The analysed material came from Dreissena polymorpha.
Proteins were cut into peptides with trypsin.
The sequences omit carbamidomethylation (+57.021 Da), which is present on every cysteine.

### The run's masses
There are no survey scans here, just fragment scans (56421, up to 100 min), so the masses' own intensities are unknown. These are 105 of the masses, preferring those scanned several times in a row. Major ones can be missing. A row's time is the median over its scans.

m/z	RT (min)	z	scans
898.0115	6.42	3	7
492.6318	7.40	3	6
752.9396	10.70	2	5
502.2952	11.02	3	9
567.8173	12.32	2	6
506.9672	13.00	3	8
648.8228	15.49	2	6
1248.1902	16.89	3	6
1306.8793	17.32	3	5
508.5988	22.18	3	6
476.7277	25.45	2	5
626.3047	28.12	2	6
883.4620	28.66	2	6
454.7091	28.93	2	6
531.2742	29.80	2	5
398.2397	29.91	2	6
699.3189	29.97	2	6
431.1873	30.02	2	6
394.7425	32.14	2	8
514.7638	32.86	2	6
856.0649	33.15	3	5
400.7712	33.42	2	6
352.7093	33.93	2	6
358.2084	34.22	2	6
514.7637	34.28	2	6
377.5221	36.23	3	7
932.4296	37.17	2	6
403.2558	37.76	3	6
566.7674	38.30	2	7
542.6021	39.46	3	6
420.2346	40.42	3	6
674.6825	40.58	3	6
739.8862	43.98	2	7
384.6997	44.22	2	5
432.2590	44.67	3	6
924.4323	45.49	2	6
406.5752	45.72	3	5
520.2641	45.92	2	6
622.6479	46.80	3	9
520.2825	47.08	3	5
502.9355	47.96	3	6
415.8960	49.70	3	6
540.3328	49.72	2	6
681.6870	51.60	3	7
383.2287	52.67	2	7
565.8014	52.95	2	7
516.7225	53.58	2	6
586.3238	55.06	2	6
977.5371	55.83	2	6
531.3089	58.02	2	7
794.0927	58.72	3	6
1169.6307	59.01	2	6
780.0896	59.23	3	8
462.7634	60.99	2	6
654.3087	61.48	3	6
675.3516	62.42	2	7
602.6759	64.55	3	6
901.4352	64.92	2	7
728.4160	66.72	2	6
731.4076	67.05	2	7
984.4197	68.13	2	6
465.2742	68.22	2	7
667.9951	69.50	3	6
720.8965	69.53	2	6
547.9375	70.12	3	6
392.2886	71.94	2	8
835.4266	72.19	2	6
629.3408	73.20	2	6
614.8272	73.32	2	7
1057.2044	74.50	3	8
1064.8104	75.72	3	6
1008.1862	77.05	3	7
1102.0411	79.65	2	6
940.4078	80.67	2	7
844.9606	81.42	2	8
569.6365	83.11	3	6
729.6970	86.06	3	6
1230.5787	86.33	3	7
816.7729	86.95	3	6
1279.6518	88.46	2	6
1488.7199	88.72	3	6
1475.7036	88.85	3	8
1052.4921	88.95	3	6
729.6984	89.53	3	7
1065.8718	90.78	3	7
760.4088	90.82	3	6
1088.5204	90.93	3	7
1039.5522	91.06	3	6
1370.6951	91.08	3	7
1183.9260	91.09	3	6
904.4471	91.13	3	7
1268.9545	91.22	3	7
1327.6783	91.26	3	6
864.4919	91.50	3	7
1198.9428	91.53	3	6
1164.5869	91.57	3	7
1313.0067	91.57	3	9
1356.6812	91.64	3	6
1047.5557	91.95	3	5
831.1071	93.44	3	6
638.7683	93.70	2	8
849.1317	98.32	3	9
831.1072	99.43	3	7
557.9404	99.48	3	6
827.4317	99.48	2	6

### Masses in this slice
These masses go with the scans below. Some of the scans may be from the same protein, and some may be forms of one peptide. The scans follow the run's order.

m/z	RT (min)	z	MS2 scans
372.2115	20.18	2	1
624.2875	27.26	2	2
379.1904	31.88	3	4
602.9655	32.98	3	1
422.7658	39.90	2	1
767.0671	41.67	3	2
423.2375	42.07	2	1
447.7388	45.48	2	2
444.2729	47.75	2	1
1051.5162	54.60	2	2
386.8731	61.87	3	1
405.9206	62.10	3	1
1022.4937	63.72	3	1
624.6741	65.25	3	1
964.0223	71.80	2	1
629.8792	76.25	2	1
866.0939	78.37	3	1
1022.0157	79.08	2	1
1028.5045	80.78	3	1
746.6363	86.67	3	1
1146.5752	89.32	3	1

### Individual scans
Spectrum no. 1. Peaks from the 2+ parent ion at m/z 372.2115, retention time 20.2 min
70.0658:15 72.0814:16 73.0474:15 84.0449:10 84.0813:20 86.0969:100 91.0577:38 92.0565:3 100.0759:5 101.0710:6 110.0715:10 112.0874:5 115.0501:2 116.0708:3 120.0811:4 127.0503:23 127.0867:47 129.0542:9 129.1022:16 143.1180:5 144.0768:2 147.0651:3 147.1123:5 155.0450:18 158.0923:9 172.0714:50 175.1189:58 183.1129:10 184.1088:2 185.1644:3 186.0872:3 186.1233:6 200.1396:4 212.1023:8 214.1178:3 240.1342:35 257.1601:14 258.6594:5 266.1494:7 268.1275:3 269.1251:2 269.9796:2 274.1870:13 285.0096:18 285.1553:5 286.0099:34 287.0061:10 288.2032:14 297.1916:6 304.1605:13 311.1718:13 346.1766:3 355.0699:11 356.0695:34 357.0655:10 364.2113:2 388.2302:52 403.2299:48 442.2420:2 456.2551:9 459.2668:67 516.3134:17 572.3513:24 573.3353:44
Putative peptide: GNLANVR [high]
Protein: Uncharacterized protein (DPMN_063739, A0A9D4CB34)
Peak annotations:
m/z 72.0814: imm(V)
m/z 86.0969: imm(L/I)
m/z 112.0874: imm(R-NH3)
m/z 144.0768: a2
m/z 155.0450: b2-NH3
m/z 158.0923: y1-NH3
m/z 172.0714: b2
m/z 175.1189: y1
m/z 186.0872: int(AN)
m/z 186.1233: int(NV-CO)
m/z 214.1178: int(NV)
m/z 257.1601: a3
m/z 268.1275: b3-NH3
m/z 274.1870: y2
m/z 285.1553: b3
m/z 388.2302: y3
m/z 442.2420: y4-NH3
m/z 459.2668: y4
m/z 572.3513: y5

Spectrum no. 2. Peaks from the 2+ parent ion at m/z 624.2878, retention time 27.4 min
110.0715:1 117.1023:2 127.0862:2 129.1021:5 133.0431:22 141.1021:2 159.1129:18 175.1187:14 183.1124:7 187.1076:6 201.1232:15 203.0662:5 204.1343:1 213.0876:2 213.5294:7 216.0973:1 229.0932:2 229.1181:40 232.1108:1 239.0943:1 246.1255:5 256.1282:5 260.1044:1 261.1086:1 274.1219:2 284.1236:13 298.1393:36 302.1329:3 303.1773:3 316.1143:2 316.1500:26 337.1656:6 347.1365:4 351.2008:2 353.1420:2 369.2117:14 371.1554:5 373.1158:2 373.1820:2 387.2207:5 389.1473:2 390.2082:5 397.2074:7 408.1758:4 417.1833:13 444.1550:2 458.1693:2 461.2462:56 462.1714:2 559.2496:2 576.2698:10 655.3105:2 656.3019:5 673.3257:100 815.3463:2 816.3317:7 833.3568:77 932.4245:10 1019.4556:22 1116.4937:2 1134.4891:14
Putative peptide: IDSVCPDASQR [very high]
Protein: Uncharacterized protein (DPMN_063739, A0A9D4CB34)
Peak annotations:
m/z 133.0431: imm(C(cam))
m/z 159.1129: int(SV-CO)
m/z 175.1187: y1
m/z 187.1076: int(SV)
m/z 201.1232: a2
m/z 203.0662: int(DS)
m/z 213.0876: int(PD)
m/z 216.0973: int(SQ)
m/z 229.1181: b2
m/z 232.1108: int(VC-CO)
m/z 260.1044: int(VC)
m/z 284.1236: int(PDA)
m/z 298.1393: b3-H2O
m/z 302.1329: int(DSV)
m/z 303.1773: y2
m/z 316.1500: b3
m/z 337.1656: y6++
m/z 347.1365: int(SVC)
m/z 371.1554: int(PDAS)
m/z 373.1158: int(CPD)
m/z 373.1820: y3-NH3
m/z 390.2082: y3
m/z 397.2074: b4-H2O
m/z 408.1758: y7-H2O++
m/z 417.1833: y7++
m/z 444.1550: int(CPDA)
m/z 461.2462: y4
m/z 559.2496: y5-NH3
m/z 576.2698: y5
m/z 655.3105: y6-H2O
m/z 656.3019: y6-NH3
m/z 673.3257: y6
m/z 815.3463: y7-H2O
m/z 816.3317: y7-NH3
m/z 833.3568: y7
m/z 932.4245: y8
m/z 1019.4556: y9
m/z 1134.4891: y10

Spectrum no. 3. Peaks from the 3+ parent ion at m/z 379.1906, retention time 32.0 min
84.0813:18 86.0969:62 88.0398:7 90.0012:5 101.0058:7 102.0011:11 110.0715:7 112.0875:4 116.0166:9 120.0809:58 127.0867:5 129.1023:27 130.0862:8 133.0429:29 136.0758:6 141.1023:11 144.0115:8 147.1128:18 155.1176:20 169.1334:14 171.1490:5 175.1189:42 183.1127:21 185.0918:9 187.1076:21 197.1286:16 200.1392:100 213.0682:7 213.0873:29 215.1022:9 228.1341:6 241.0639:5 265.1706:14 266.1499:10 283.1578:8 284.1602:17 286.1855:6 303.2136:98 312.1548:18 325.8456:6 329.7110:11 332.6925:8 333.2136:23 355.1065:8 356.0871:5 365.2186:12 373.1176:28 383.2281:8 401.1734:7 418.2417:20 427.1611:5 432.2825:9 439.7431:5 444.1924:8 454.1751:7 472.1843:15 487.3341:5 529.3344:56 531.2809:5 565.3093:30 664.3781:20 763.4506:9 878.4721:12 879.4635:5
Putative peptide: CPDVVFDKR [very high]
Protein: Secreted protein (DPMN_145269, A0A9D4J0V7)
Peak annotations:
m/z 84.0813: imm(K-NH3)
m/z 88.0398: imm(D)
m/z 112.0875: imm(R-NH3)
m/z 120.0809: imm(F)
m/z 133.0429: a1
m/z 175.1189: y1
m/z 283.1578: y4++
m/z 286.1855: y2-NH3
m/z 303.2136: y2
m/z 312.1548: int(PDV)
m/z 325.8456: y8+++
m/z 332.6925: y5++
m/z 355.1065: b3-H2O
m/z 373.1176: b3
m/z 418.2417: y3
m/z 439.7431: y7++
m/z 444.1924: a4
m/z 454.1751: b4-H2O
m/z 472.1843: b4
m/z 565.3093: y4
m/z 664.3781: y5
m/z 763.4506: y6
m/z 878.4721: y7

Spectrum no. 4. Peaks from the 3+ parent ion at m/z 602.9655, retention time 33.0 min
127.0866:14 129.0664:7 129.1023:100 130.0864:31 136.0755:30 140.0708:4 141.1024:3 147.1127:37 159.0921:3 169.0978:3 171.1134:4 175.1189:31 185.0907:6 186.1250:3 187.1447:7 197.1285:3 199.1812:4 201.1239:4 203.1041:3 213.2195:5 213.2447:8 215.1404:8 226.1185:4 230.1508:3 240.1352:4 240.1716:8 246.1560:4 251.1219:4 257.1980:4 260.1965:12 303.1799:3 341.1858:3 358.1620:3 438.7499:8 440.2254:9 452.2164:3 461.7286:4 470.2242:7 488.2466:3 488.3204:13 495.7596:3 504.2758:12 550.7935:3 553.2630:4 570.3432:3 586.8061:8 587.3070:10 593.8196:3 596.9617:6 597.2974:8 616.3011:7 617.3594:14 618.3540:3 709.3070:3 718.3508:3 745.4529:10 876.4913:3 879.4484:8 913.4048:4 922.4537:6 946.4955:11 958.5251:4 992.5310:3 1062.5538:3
Putative peptide: ETKEEQADMKEDLLK [very high]
Protein: RING-type E3 ubiquitin transferase (DPMN_118871, A0A9D4JQP1)
Peak annotations:
m/z 129.1023: y1-H2O
m/z 130.0864: y1-NH3
m/z 147.1127: y1
m/z 187.1447: y3++
m/z 203.1041: a2
m/z 260.1965: y2
m/z 341.1858: b3-H2O
m/z 358.1620: int(EDL)
m/z 438.7499: y7++
m/z 470.2242: b4-H2O
m/z 586.8061: y10-H2O++
m/z 587.3070: y10-H2O++ M+1
m/z 596.9617: precursor-H2O+++
m/z 597.2974: precursor-NH3+++
m/z 617.3594: y5
m/z 709.3070: b12-NH3++
m/z 745.4529: y6
m/z 876.4913: y7
m/z 913.4048: b8-H2O
m/z 1062.5538: y9

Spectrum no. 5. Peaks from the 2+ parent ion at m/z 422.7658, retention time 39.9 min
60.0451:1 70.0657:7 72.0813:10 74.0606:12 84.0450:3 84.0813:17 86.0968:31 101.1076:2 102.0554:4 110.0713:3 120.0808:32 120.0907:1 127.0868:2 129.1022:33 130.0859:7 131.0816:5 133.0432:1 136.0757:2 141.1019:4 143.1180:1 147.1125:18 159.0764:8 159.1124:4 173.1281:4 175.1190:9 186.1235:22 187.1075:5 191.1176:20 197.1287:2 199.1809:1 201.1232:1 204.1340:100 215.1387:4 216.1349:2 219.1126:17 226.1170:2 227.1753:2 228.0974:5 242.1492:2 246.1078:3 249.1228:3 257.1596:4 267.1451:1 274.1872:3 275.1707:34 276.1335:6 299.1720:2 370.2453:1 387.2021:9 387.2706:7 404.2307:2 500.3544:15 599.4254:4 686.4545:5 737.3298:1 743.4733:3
Putative peptide: TGSVILVR [very high]
Protein: RING-type E3 ubiquitin transferase (DPMN_118871, A0A9D4JQP1)
Peak annotations:
m/z 60.0451: imm(S)
m/z 72.0813: imm(V)
m/z 74.0606: a1
m/z 86.0968: imm(L/I)
m/z 131.0816: a2
m/z 159.0764: b2
m/z 175.1190: y1
m/z 228.0974: b3-H2O
m/z 246.1078: b3
m/z 257.1596: y2-NH3
m/z 274.1872: y2
m/z 370.2453: y3-NH3
m/z 387.2706: y3
m/z 500.3544: y4
m/z 599.4254: y5
m/z 686.4545: y6
m/z 743.4733: y7

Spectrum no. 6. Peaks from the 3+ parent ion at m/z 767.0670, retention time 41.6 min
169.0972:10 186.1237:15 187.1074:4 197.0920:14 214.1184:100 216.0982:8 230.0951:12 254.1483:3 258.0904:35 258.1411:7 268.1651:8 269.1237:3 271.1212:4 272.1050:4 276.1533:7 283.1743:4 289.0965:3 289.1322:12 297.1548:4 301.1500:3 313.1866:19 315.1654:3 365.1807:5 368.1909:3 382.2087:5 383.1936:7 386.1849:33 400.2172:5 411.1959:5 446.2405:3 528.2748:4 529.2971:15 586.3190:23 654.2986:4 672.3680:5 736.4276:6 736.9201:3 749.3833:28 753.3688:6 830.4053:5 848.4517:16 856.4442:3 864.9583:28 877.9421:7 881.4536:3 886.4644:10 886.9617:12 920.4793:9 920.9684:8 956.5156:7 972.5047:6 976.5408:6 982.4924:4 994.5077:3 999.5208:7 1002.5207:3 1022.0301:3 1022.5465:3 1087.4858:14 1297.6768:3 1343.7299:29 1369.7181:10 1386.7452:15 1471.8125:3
Putative peptide: EQALEEQKLKEQQLAEQTR [low]
Protein: Uncharacterized protein (DPMN_013672, A0A9D4N826), if the peptide is right
Peak annotations:
m/z 301.1500: a3
m/z 672.3680: y11++
m/z 736.4276: y12++
m/z 848.4517: b14++
m/z 856.4442: y14-NH3++
m/z 864.9583: y14++
m/z 920.4793: y15-H2O++
m/z 920.9684: y15-NH3++
m/z 1343.7299: y11
m/z 1471.8125: y12

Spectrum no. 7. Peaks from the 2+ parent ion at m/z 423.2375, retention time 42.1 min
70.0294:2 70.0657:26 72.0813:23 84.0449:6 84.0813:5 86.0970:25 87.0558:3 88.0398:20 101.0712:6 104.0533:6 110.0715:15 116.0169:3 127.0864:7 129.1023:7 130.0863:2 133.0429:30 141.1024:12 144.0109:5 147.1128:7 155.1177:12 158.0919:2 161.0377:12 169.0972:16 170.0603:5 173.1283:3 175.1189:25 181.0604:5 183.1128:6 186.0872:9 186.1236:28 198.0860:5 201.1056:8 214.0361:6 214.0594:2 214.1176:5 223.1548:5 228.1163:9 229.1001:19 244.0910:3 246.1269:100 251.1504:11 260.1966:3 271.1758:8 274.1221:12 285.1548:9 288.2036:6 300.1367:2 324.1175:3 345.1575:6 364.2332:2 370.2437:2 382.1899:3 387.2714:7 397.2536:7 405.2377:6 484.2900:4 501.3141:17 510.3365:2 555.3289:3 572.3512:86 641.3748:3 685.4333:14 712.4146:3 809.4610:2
Putative peptide: CLANVLR [very high]
Protein: Secreted protein (DPMN_145269, A0A9D4J0V7)
Peak annotations:
m/z 72.0813: imm(V)
m/z 86.0970: imm(L/I)
m/z 87.0558: imm(N)
m/z 133.0429: a1
m/z 158.0919: y1-NH3
m/z 175.1189: y1
m/z 186.0872: int(AN)
m/z 186.1236: int(NV-CO)
m/z 214.1176: int(NV)
m/z 246.1269: a2
m/z 271.1758: y2-NH3
m/z 274.1221: b2
m/z 285.1548: int(ANV)
m/z 288.2036: y2
m/z 345.1575: b3
m/z 370.2437: y3-NH3
m/z 387.2714: y3
m/z 484.2900: y4-NH3
m/z 501.3141: y4
m/z 555.3289: y5-NH3
m/z 572.3512: y5
m/z 685.4333: y6

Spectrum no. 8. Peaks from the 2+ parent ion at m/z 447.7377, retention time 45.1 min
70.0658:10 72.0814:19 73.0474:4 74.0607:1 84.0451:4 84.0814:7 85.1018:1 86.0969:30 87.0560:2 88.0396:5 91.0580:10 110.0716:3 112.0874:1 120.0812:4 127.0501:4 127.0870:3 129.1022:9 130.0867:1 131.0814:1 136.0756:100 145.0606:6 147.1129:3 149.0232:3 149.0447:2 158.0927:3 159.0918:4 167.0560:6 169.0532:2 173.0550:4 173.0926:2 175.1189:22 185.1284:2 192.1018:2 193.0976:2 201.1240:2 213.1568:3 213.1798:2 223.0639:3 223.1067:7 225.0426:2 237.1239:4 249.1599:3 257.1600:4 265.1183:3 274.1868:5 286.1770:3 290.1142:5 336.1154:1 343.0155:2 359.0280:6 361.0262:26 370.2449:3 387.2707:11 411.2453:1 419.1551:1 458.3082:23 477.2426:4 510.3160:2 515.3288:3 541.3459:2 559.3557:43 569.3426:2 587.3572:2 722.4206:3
Putative peptide: DGYTALVR [very high]
Protein: Di-N-acetylchitobiase (DPMN_062221, A0A9D4HJ44)
Peak annotations:
m/z 72.0814: imm(V)
m/z 74.0607: imm(T)
m/z 86.0969: imm(L/I)
m/z 88.0396: a1
m/z 112.0874: imm(R-NH3)
m/z 136.0756: imm(Y)
m/z 145.0606: a2
m/z 158.0927: y1-NH3
m/z 173.0550: b2
m/z 173.0926: int(TA)
m/z 175.1189: y1
m/z 185.1284: int(AL)
m/z 237.1239: int(YT-CO)
m/z 257.1600: y2-NH3
m/z 265.1183: int(YT)
m/z 274.1868: y2
m/z 286.1770: int(TAL)
m/z 336.1154: b3
m/z 370.2449: y3-NH3
m/z 387.2707: y3
m/z 419.1551: b4-H2O
m/z 458.3082: y4
m/z 541.3459: y5-H2O
m/z 559.3557: y5
m/z 722.4206: y6

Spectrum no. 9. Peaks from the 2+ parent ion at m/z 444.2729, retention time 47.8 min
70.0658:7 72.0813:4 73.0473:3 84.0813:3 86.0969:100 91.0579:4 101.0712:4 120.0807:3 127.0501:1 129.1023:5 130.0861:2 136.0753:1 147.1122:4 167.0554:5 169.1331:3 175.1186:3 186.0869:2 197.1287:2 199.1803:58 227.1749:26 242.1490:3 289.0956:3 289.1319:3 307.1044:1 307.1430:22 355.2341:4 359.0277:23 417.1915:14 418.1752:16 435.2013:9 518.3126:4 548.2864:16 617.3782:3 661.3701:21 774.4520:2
Putative peptide: LLIIQCK [very high]
Protein: Secreted protein (DPMN_145269, A0A9D4J0V7)
Peak annotations:
m/z 84.0813: imm(K-NH3)
m/z 86.0969: imm(L/I)
m/z 101.0712: imm(Q)
m/z 129.1023: y1-H2O
m/z 130.0861: y1-NH3
m/z 147.1122: y1
m/z 199.1803: a2
m/z 227.1749: b2
m/z 242.1490: int(IQ)
m/z 289.0956: int(QC)
m/z 289.1319: y2-H2O
m/z 307.1430: y2
m/z 355.2341: int(IIQ)
m/z 417.1915: y3-H2O
m/z 418.1752: y3-NH3
m/z 435.2013: y3
m/z 548.2864: y4
m/z 661.3701: y5
m/z 774.4520: y6

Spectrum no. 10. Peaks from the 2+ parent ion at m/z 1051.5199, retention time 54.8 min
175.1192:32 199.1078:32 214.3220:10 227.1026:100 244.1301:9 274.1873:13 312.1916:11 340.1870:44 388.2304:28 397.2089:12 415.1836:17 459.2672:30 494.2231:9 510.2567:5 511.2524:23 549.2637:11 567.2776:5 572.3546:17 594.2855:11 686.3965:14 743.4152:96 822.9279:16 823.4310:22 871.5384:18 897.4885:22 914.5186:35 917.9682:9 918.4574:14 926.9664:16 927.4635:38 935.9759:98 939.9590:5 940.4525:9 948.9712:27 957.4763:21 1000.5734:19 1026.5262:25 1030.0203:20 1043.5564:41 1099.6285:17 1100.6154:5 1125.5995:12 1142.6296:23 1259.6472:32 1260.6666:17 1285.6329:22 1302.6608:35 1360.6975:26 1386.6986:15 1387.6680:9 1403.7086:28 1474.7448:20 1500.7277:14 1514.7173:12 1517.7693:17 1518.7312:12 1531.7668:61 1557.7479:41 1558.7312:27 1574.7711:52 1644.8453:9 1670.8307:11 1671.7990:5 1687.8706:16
Against scan 1, this peptide measures about 1358.62 Da heavier. The peaks in common include that scan's y1, y2, y3, y4 and y5.
Putative peptide: STPELGNTCVEK[Carbamyl]GNLANVR [high]
Protein: Uncharacterized protein (DPMN_063739, A0A9D4CB34)
Peak annotations:
m/z 175.1192: y1
m/z 199.1078: int(TP)
m/z 227.1026: int(PE)
m/z 274.1873: y2
m/z 340.1870: int(PEL)
m/z 388.2304: y3
m/z 397.2089: int(PELG)
m/z 415.1836: b4
m/z 459.2672: y4
m/z 510.2567: b5-H2O
m/z 511.2524: int(PELGN)
m/z 567.2776: b6-H2O
m/z 572.3546: y5
m/z 686.3965: y6
m/z 743.4152: y7
m/z 897.4885: y8-NH3
m/z 914.5186: y8
m/z 948.9712: y17-NH3++
m/z 957.4763: y17++
m/z 1026.5262: y9-NH3
m/z 1043.5564: y9
m/z 1125.5995: y10-NH3
m/z 1142.6296: y10
m/z 1285.6329: y11-NH3
m/z 1302.6608: y11
m/z 1403.7086: y12
m/z 1500.7277: y13-NH3
m/z 1557.7479: y14-NH3
m/z 1574.7711: y14
m/z 1670.8307: y15-NH3
m/z 1687.8706: y15

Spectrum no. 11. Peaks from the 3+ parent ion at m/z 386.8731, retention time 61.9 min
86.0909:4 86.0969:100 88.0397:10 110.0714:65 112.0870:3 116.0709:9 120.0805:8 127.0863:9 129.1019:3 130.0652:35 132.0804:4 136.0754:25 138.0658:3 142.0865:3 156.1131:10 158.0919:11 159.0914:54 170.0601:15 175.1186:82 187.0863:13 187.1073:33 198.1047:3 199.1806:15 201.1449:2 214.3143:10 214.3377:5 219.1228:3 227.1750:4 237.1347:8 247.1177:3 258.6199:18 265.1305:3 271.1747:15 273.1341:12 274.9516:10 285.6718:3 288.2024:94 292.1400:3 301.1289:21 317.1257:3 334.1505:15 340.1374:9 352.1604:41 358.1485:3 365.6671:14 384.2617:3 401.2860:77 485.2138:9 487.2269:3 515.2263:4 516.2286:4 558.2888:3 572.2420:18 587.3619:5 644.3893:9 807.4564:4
Putative peptide: DVHYGWLIR [very high]
Protein: Cytochrome b (CYTB, A0A1P8NLW1)
Peak annotations:
m/z 86.0969: imm(L/I)
m/z 88.0397: a1
m/z 110.0714: imm(H)
m/z 112.0870: imm(R-NH3)
m/z 136.0754: imm(Y)
m/z 158.0919: y1-NH3
m/z 159.0914: imm(W)
m/z 175.1186: y1
m/z 187.1073: a2
m/z 199.1806: int(LI-CO)
m/z 201.1449: y3++
m/z 227.1750: int(LI)
m/z 237.1347: int(VH)
m/z 271.1747: y2-NH3
m/z 273.1341: int(HY-CO)
m/z 285.6718: y4-NH3++
m/z 288.2024: y2
m/z 301.1289: int(HY)
m/z 334.1505: b3-H2O
m/z 352.1604: b3
m/z 358.1485: int(HYG)
m/z 384.2617: y3-NH3
m/z 401.2860: y3
m/z 487.2269: a4
m/z 515.2263: b4
m/z 572.2420: b5
m/z 587.3619: y4
m/z 644.3893: y5
m/z 807.4564: y6

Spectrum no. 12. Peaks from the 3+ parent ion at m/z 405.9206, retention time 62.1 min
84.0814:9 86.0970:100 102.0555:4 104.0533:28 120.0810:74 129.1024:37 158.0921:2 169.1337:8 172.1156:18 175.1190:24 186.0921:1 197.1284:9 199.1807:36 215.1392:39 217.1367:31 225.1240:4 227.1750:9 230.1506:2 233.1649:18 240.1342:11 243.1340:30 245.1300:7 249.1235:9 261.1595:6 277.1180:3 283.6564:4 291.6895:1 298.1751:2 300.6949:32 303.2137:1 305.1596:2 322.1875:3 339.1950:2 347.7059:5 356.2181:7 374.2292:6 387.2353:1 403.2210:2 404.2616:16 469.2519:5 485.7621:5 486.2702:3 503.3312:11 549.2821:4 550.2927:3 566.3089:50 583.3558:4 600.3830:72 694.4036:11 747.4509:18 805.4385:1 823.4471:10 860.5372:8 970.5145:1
Putative peptide: LLELFPVTKR [very high]
Protein: W2 domain-containing protein (DPMN_001993, A0A9D4MLZ7)
Peak annotations:
m/z 84.0814: imm(K-NH3)
m/z 86.0970: imm(L/I)
m/z 102.0555: imm(E)
m/z 120.0810: imm(F)
m/z 158.0921: y1-NH3
m/z 169.1337: int(PV-CO)
m/z 175.1190: y1
m/z 197.1284: int(PV)
m/z 199.1807: a2
m/z 215.1392: int(LE-CO)
m/z 225.1240: int(LE-H2O)
m/z 227.1750: b2
m/z 230.1506: int(TK)
m/z 233.1649: int(LF-CO)
m/z 243.1340: int(LE)
m/z 261.1595: int(LF)
m/z 291.6895: y5-H2O++
m/z 298.1751: int(PVT)
m/z 300.6949: y5++
m/z 303.2137: y2
m/z 356.2181: b3
m/z 374.2292: y6++
m/z 387.2353: y3-NH3
m/z 404.2616: y3
m/z 503.3312: y4
m/z 583.3558: y5-NH3
m/z 600.3830: y5
m/z 747.4509: y6
m/z 860.5372: y7
Likely interfering peptide: MLFEKPFFR, 3+, precursor 405.55. Ions: b2 245.1300, y2 322.1875, y4 566.3089, y5 694.4036, y6 823.4471, y7 970.5145

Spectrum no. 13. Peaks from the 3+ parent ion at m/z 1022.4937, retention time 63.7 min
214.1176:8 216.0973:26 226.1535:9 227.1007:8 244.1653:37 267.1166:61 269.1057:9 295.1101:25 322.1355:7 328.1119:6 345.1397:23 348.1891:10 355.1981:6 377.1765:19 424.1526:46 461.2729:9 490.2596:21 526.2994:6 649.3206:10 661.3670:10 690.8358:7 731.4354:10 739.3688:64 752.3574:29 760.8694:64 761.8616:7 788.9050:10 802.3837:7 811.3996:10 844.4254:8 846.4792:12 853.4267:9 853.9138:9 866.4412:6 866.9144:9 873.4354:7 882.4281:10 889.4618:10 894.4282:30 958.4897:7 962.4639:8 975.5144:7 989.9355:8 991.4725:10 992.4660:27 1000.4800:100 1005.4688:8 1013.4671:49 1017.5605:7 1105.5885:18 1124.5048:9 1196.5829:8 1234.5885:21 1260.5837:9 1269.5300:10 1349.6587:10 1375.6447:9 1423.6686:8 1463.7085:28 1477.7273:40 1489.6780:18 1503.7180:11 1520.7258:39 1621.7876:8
Putative peptide: unassigned

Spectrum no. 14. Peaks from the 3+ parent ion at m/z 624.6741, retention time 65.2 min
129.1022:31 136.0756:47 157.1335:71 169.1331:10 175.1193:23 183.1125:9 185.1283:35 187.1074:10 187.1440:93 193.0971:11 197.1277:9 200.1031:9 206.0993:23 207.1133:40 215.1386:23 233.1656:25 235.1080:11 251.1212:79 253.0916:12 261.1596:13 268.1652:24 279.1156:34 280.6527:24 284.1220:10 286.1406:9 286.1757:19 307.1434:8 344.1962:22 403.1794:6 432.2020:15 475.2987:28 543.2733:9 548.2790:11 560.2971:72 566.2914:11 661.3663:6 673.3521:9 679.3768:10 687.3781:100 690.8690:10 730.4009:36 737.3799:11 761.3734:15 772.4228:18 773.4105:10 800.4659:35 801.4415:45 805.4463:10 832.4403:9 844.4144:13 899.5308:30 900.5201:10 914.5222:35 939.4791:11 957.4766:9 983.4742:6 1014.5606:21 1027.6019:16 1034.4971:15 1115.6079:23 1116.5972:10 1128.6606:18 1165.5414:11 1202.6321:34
Putative peptide: AITIGDVSTDVLPDATKR [very high]
Protein: Di-N-acetylchitobiase (DPMN_062221, A0A9D4HJ44)
Peak annotations:
m/z 157.1335: a2
m/z 175.1193: y1
m/z 185.1283: b2
m/z 268.1652: b3-H2O
m/z 284.1220: int(PDA)
m/z 286.1406: int(IGD)
m/z 286.1757: b3
m/z 344.1962: y6++
m/z 403.1794: int(DVST)
m/z 475.2987: y4
m/z 687.3781: y6
m/z 737.3799: y14++
m/z 800.4659: y7
m/z 899.5308: y8
m/z 1014.5606: y9
m/z 1115.6079: y10
m/z 1202.6321: y11

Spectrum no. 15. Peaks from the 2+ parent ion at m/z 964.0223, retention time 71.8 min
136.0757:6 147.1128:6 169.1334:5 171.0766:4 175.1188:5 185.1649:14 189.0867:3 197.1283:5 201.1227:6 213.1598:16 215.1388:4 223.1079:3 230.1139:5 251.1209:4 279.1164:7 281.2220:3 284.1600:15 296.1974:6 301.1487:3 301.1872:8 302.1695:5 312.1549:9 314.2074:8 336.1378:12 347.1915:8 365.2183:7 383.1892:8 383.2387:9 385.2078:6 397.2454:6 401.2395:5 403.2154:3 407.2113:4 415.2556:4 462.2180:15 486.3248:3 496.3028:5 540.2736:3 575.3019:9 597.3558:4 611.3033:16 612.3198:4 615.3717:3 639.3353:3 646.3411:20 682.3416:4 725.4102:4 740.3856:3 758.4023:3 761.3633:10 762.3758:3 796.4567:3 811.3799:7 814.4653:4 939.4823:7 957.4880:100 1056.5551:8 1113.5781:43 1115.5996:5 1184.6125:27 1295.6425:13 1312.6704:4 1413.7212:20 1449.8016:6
Putative peptide: LVTSLTQAGVPVDALDAEK [very high]
Protein: RING-type E3 ubiquitin transferase (DPMN_118871, A0A9D4JQP1)
Peak annotations:
m/z 147.1128: y1
m/z 169.1334: int(VP-CO)
m/z 171.0766: int(TS-H2O)
m/z 185.1649: a2
m/z 189.0867: int(TS)
m/z 197.1283: int(VP)
m/z 201.1227: int(VT)
m/z 213.1598: b2
m/z 215.1388: int(LT)
m/z 230.1139: int(TQ)
m/z 284.1600: int(TSL-H2O)
m/z 296.1974: b3-H2O
m/z 301.1487: int(TQA)
m/z 302.1695: int(TSL)
m/z 312.1549: int(PVD)
m/z 314.2074: b3
m/z 347.1915: y3
m/z 383.1892: int(PVDA)
m/z 401.2395: b4
m/z 403.2154: int(TSLT)
m/z 462.2180: y4
m/z 575.3019: y5
m/z 597.3558: b6-H2O
m/z 611.3033: int(PVDALD)
m/z 615.3717: b6
m/z 646.3411: y6
m/z 761.3633: y7
m/z 796.4567: b8-H2O
m/z 814.4653: b8
m/z 939.4823: y9-H2O
m/z 957.4880: y9
m/z 1056.5551: y10
m/z 1113.5781: y11
m/z 1184.6125: y12
m/z 1295.6425: y13-NH3
m/z 1312.6704: y13
m/z 1413.7212: y14

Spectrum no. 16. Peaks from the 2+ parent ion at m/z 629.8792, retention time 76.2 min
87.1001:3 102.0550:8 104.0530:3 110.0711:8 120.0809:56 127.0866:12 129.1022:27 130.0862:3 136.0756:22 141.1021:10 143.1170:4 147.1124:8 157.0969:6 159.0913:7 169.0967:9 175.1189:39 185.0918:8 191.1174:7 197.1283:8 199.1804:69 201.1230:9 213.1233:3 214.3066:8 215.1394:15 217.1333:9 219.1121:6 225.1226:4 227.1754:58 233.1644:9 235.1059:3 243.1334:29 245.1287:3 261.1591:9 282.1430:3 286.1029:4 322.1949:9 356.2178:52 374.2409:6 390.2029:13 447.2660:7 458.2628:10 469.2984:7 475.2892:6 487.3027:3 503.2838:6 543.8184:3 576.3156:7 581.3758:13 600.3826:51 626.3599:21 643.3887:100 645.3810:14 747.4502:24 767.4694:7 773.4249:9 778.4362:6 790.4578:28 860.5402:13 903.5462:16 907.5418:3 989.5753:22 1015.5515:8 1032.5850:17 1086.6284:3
Compared with scan 12, the neutral mass is about 43.00 Da heavier. Recurring here: scan 12's b2, b3 and y1. Shifted by that mass, divided by the ion's charge: that scan's y3 to 447.2660, y5 to 643.3887, y5++ to 322.1949, y6 to 790.4578, y7 to 903.5462.
Putative peptide: LLELFPVTK[Carbamyl]R [high]
Protein: W2 domain-containing protein (DPMN_001993, A0A9D4MLZ7)
Peak annotations:
m/z 102.0550: imm(E)
m/z 120.0809: imm(F)
m/z 175.1189: y1
m/z 197.1283: int(PV)
m/z 199.1804: a2
m/z 201.1230: int(VT)
m/z 215.1394: int(LE-CO)
m/z 217.1333: int(FP-CO)
m/z 225.1226: int(LE-H2O)
m/z 227.1754: b2
m/z 233.1644: int(LF-CO)
m/z 243.1334: int(LE)
m/z 245.1287: int(FP)
m/z 261.1591: int(LF)
m/z 322.1949: y5++
m/z 356.2178: b3
m/z 390.2029: int(ELF)
m/z 447.2660: y3
m/z 469.2984: b4
m/z 503.2838: int(LELF)
m/z 626.3599: y5-NH3
m/z 643.3887: y5
m/z 773.4249: y6-NH3
m/z 790.4578: y6
m/z 903.5462: y7
m/z 1015.5515: y8-NH3
m/z 1032.5850: y8

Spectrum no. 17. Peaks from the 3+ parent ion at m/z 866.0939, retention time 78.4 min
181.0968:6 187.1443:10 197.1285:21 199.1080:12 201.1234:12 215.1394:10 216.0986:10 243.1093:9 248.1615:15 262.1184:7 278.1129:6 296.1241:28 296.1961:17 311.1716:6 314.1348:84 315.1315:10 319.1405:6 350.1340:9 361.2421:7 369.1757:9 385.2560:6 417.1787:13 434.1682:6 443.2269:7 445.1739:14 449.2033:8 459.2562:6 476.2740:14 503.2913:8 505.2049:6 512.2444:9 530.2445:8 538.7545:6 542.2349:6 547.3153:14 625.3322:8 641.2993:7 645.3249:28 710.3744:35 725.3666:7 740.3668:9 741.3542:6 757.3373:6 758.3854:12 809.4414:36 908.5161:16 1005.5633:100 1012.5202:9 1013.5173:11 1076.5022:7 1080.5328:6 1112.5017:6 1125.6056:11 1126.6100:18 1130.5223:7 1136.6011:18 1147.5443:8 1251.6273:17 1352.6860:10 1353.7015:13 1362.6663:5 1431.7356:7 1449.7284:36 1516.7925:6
Putative peptide: no peptide assigned

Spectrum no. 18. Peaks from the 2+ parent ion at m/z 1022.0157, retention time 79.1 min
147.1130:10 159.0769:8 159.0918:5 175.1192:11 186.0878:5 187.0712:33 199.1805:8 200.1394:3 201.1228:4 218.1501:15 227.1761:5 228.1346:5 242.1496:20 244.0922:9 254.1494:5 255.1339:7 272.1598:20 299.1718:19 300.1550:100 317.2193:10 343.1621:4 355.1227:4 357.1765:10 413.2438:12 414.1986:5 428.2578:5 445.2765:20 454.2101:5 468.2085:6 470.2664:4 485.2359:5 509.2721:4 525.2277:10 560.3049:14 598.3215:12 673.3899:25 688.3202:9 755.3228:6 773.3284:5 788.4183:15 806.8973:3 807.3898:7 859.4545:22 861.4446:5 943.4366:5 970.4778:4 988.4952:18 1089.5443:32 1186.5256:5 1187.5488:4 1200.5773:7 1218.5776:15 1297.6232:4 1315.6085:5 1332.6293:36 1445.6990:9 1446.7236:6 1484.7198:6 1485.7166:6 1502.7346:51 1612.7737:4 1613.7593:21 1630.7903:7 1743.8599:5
Putative peptide: DAIIQGLNETEADLDQVAK [very high]
Protein: W2 domain-containing protein (DPMN_001993, A0A9D4MLZ7)
Peak annotations:
m/z 147.1130: y1
m/z 159.0769: a2
m/z 186.0878: int(QG)
m/z 187.0712: b2
m/z 199.1805: int(II-CO)
m/z 200.1394: y2-H2O
m/z 201.1228: y2-NH3
m/z 218.1501: y2
m/z 227.1761: int(II)
m/z 228.1346: int(LN)
m/z 242.1496: int(IQ)
m/z 244.0922: int(NE)
m/z 272.1598: a3
m/z 299.1718: int(IQG)
m/z 300.1550: b3
m/z 317.2193: y3
m/z 343.1621: int(DQV)
m/z 357.1765: int(LNE)
m/z 413.2438: b4
m/z 414.1986: int(GLNE)
m/z 445.2765: y4
m/z 560.3049: y5
m/z 598.3215: b6
m/z 673.3899: y6
m/z 788.4183: y7
m/z 806.8973: y15-H2O++
m/z 807.3898: y15-NH3++
m/z 859.4545: y8
m/z 970.4778: y9-H2O
m/z 988.4952: y9
m/z 1089.5443: y10
m/z 1200.5773: y11-H2O
m/z 1218.5776: y11
m/z 1315.6085: y12-NH3
m/z 1332.6293: y12
m/z 1445.6990: y13
m/z 1484.7198: y14-H2O
m/z 1485.7166: y14-NH3
m/z 1502.7346: y14
m/z 1612.7737: y15-H2O
m/z 1613.7593: y15-NH3
m/z 1630.7903: y15
m/z 1743.8599: y16

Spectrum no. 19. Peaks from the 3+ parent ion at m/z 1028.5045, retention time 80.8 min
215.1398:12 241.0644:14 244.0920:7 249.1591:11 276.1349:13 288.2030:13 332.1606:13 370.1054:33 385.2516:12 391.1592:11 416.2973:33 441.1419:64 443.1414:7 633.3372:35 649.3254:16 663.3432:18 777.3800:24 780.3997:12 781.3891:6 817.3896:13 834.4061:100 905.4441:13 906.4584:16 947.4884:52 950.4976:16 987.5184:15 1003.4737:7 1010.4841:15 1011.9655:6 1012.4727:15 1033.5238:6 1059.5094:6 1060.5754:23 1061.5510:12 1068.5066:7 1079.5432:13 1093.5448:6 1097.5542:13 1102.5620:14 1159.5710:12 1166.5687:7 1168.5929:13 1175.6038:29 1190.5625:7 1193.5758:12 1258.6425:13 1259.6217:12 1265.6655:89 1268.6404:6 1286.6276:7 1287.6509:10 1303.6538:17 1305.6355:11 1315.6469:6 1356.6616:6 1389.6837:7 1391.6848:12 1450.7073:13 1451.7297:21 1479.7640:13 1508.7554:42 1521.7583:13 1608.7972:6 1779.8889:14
Putative peptide: KRPLDYVDDGVMNEFQDLLGGASSTAQR selected as M+1 [high]
Protein: RING-type E3 ubiquitin transferase (DPMN_118871, A0A9D4JQP1)
Peak annotations:
m/z 391.1592: int(NEF)
m/z 649.3254: y6
m/z 777.3800: y8
m/z 781.3891: y15-H2O++
m/z 817.3896: y9-NH3
m/z 834.4061: y9
m/z 947.4884: y10
m/z 987.5184: b8
m/z 1011.9655: b17++
m/z 1012.4727: b17++ M+1
m/z 1059.5094: b18-H2O++
m/z 1060.5754: y11
m/z 1068.5066: b18++
m/z 1102.5620: b9
m/z 1159.5710: b10
m/z 1175.6038: y12
m/z 1258.6425: b11
m/z 1286.6276: y13-NH3
m/z 1303.6538: y13
m/z 1389.6837: b12

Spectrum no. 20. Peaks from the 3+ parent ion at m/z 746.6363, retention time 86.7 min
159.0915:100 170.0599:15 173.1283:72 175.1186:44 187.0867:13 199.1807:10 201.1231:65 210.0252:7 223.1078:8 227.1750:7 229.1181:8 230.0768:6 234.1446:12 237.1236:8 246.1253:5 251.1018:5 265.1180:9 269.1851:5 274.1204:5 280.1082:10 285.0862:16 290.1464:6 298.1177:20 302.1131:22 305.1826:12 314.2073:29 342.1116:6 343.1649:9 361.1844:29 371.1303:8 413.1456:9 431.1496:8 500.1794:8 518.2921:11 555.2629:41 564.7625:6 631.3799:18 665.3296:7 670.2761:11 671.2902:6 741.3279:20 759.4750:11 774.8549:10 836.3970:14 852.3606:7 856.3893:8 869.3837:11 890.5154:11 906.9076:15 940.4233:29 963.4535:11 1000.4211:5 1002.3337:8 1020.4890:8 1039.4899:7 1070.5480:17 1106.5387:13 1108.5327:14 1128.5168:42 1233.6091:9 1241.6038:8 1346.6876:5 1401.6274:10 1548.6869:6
Putative peptide: no reliable match

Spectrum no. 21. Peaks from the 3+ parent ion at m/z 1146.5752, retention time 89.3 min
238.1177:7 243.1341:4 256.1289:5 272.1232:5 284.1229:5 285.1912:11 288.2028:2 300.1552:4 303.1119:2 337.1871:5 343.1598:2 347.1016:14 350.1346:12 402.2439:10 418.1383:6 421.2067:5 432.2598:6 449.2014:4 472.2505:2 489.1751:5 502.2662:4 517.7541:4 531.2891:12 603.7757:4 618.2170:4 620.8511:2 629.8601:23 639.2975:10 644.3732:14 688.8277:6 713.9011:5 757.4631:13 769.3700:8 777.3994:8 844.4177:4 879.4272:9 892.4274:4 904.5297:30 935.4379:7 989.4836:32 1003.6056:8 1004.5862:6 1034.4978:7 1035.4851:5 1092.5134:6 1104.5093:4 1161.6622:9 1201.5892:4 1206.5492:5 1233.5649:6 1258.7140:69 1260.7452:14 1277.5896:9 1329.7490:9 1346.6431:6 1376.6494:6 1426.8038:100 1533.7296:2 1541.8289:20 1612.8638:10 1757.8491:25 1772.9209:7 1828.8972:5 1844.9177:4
Putative peptide: YADVLFDVLFAGGQLAPGGSILEDPDQSKVCR [high]
Protein: W2 domain-containing protein (DPMN_001993, A0A9D4MLZ7)
Peak annotations:
m/z 350.1346: b3
m/z 421.2067: a4
m/z 449.2014: b4
m/z 777.3994: y6
m/z 879.4272: y16++
m/z 892.4274: y7
m/z 989.4836: y8
m/z 1104.5093: y9
m/z 1201.5892: y23++
m/z 1233.5649: y10
m/z 1346.6431: y11
m/z 1757.8491: y16
m/z 1828.8972: y17

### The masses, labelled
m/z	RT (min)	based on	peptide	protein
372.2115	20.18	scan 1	GNLANVR	Uncharacterized protein (A0A9D4CB34)
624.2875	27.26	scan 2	IDSVCPDASQR	Uncharacterized protein (A0A9D4CB34)
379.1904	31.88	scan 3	CPDVVFDKR	Secreted protein (A0A9D4J0V7)
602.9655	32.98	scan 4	ETKEEQADMKEDLLK	RING-type E3 ubiquitin transferase (A0A9D4JQP1)
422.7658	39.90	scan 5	TGSVILVR	RING-type E3 ubiquitin transferase (A0A9D4JQP1)
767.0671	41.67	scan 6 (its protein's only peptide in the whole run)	EQALEEQKLKEQQLAEQTR (uncertain)	Uncharacterized protein (A0A9D4N826), if the peptide is right (rests on one peptide)
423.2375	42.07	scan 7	CLANVLR	Secreted protein (A0A9D4J0V7)
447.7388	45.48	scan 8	DGYTALVR	Di-N-acetylchitobiase (A0A9D4HJ44)
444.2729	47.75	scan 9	LLIIQCK	Secreted protein (A0A9D4J0V7)
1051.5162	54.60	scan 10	STPELGNTCVEK[Carbamyl]GNLANVR	Uncharacterized protein (A0A9D4CB34)
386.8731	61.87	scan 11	DVHYGWLIR	CYTB
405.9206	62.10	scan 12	LLELFPVTKR	W2 domain-containing protein (A0A9D4MLZ7)
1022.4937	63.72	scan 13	unknown	-
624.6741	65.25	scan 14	AITIGDVSTDVLPDATKR	Di-N-acetylchitobiase (A0A9D4HJ44)
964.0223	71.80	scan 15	LVTSLTQAGVPVDALDAEK	RING-type E3 ubiquitin transferase (A0A9D4JQP1)
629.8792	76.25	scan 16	LLELFPVTK[Carbamyl]R	W2 domain-containing protein (A0A9D4MLZ7)
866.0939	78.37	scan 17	unknown	-
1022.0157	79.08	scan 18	DAIIQGLNETEADLDQVAK	W2 domain-containing protein (A0A9D4MLZ7)
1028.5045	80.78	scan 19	KRPLDYVDDGVMNEFQDLLGGASSTAQR selected as M+1	RING-type E3 ubiquitin transferase (A0A9D4JQP1)
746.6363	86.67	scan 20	unknown	-
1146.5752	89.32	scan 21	YADVLFDVLFAGGQLAPGGSILEDPDQSKVCR	W2 domain-containing protein (A0A9D4MLZ7)

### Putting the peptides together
- Scans 1, 2 and 10: 3 peptides of Uncharacterized protein (DPMN_063739, A0A9D4CB34). These scans cover residues 265-294 of its 360 residues.
- Scans 3, 7 and 9: 3 peptides of Secreted protein (DPMN_145269, A0A9D4J0V7). These scans cover residues 50-56, 88-94 and 111-119 of its 119 residues.
- Scans 4, 5, 15 and 19: 4 peptides of RING-type E3 ubiquitin transferase (DPMN_118871, A0A9D4JQP1). These scans cover residues 356-363 and 763-824 of its 950 residues.
- Scans 8 and 14: 2 peptides of Di-N-acetylchitobiase (DPMN_062221, A0A9D4HJ44). These scans cover residues 99-116 and 152-159 of its 389 residues.
- Scans 12, 16, 18 and 21: 3 peptides of W2 domain-containing protein (DPMN_001993, A0A9D4MLZ7). These scans cover residues 85-103, 115-146 and 269-278 of its 468 residues.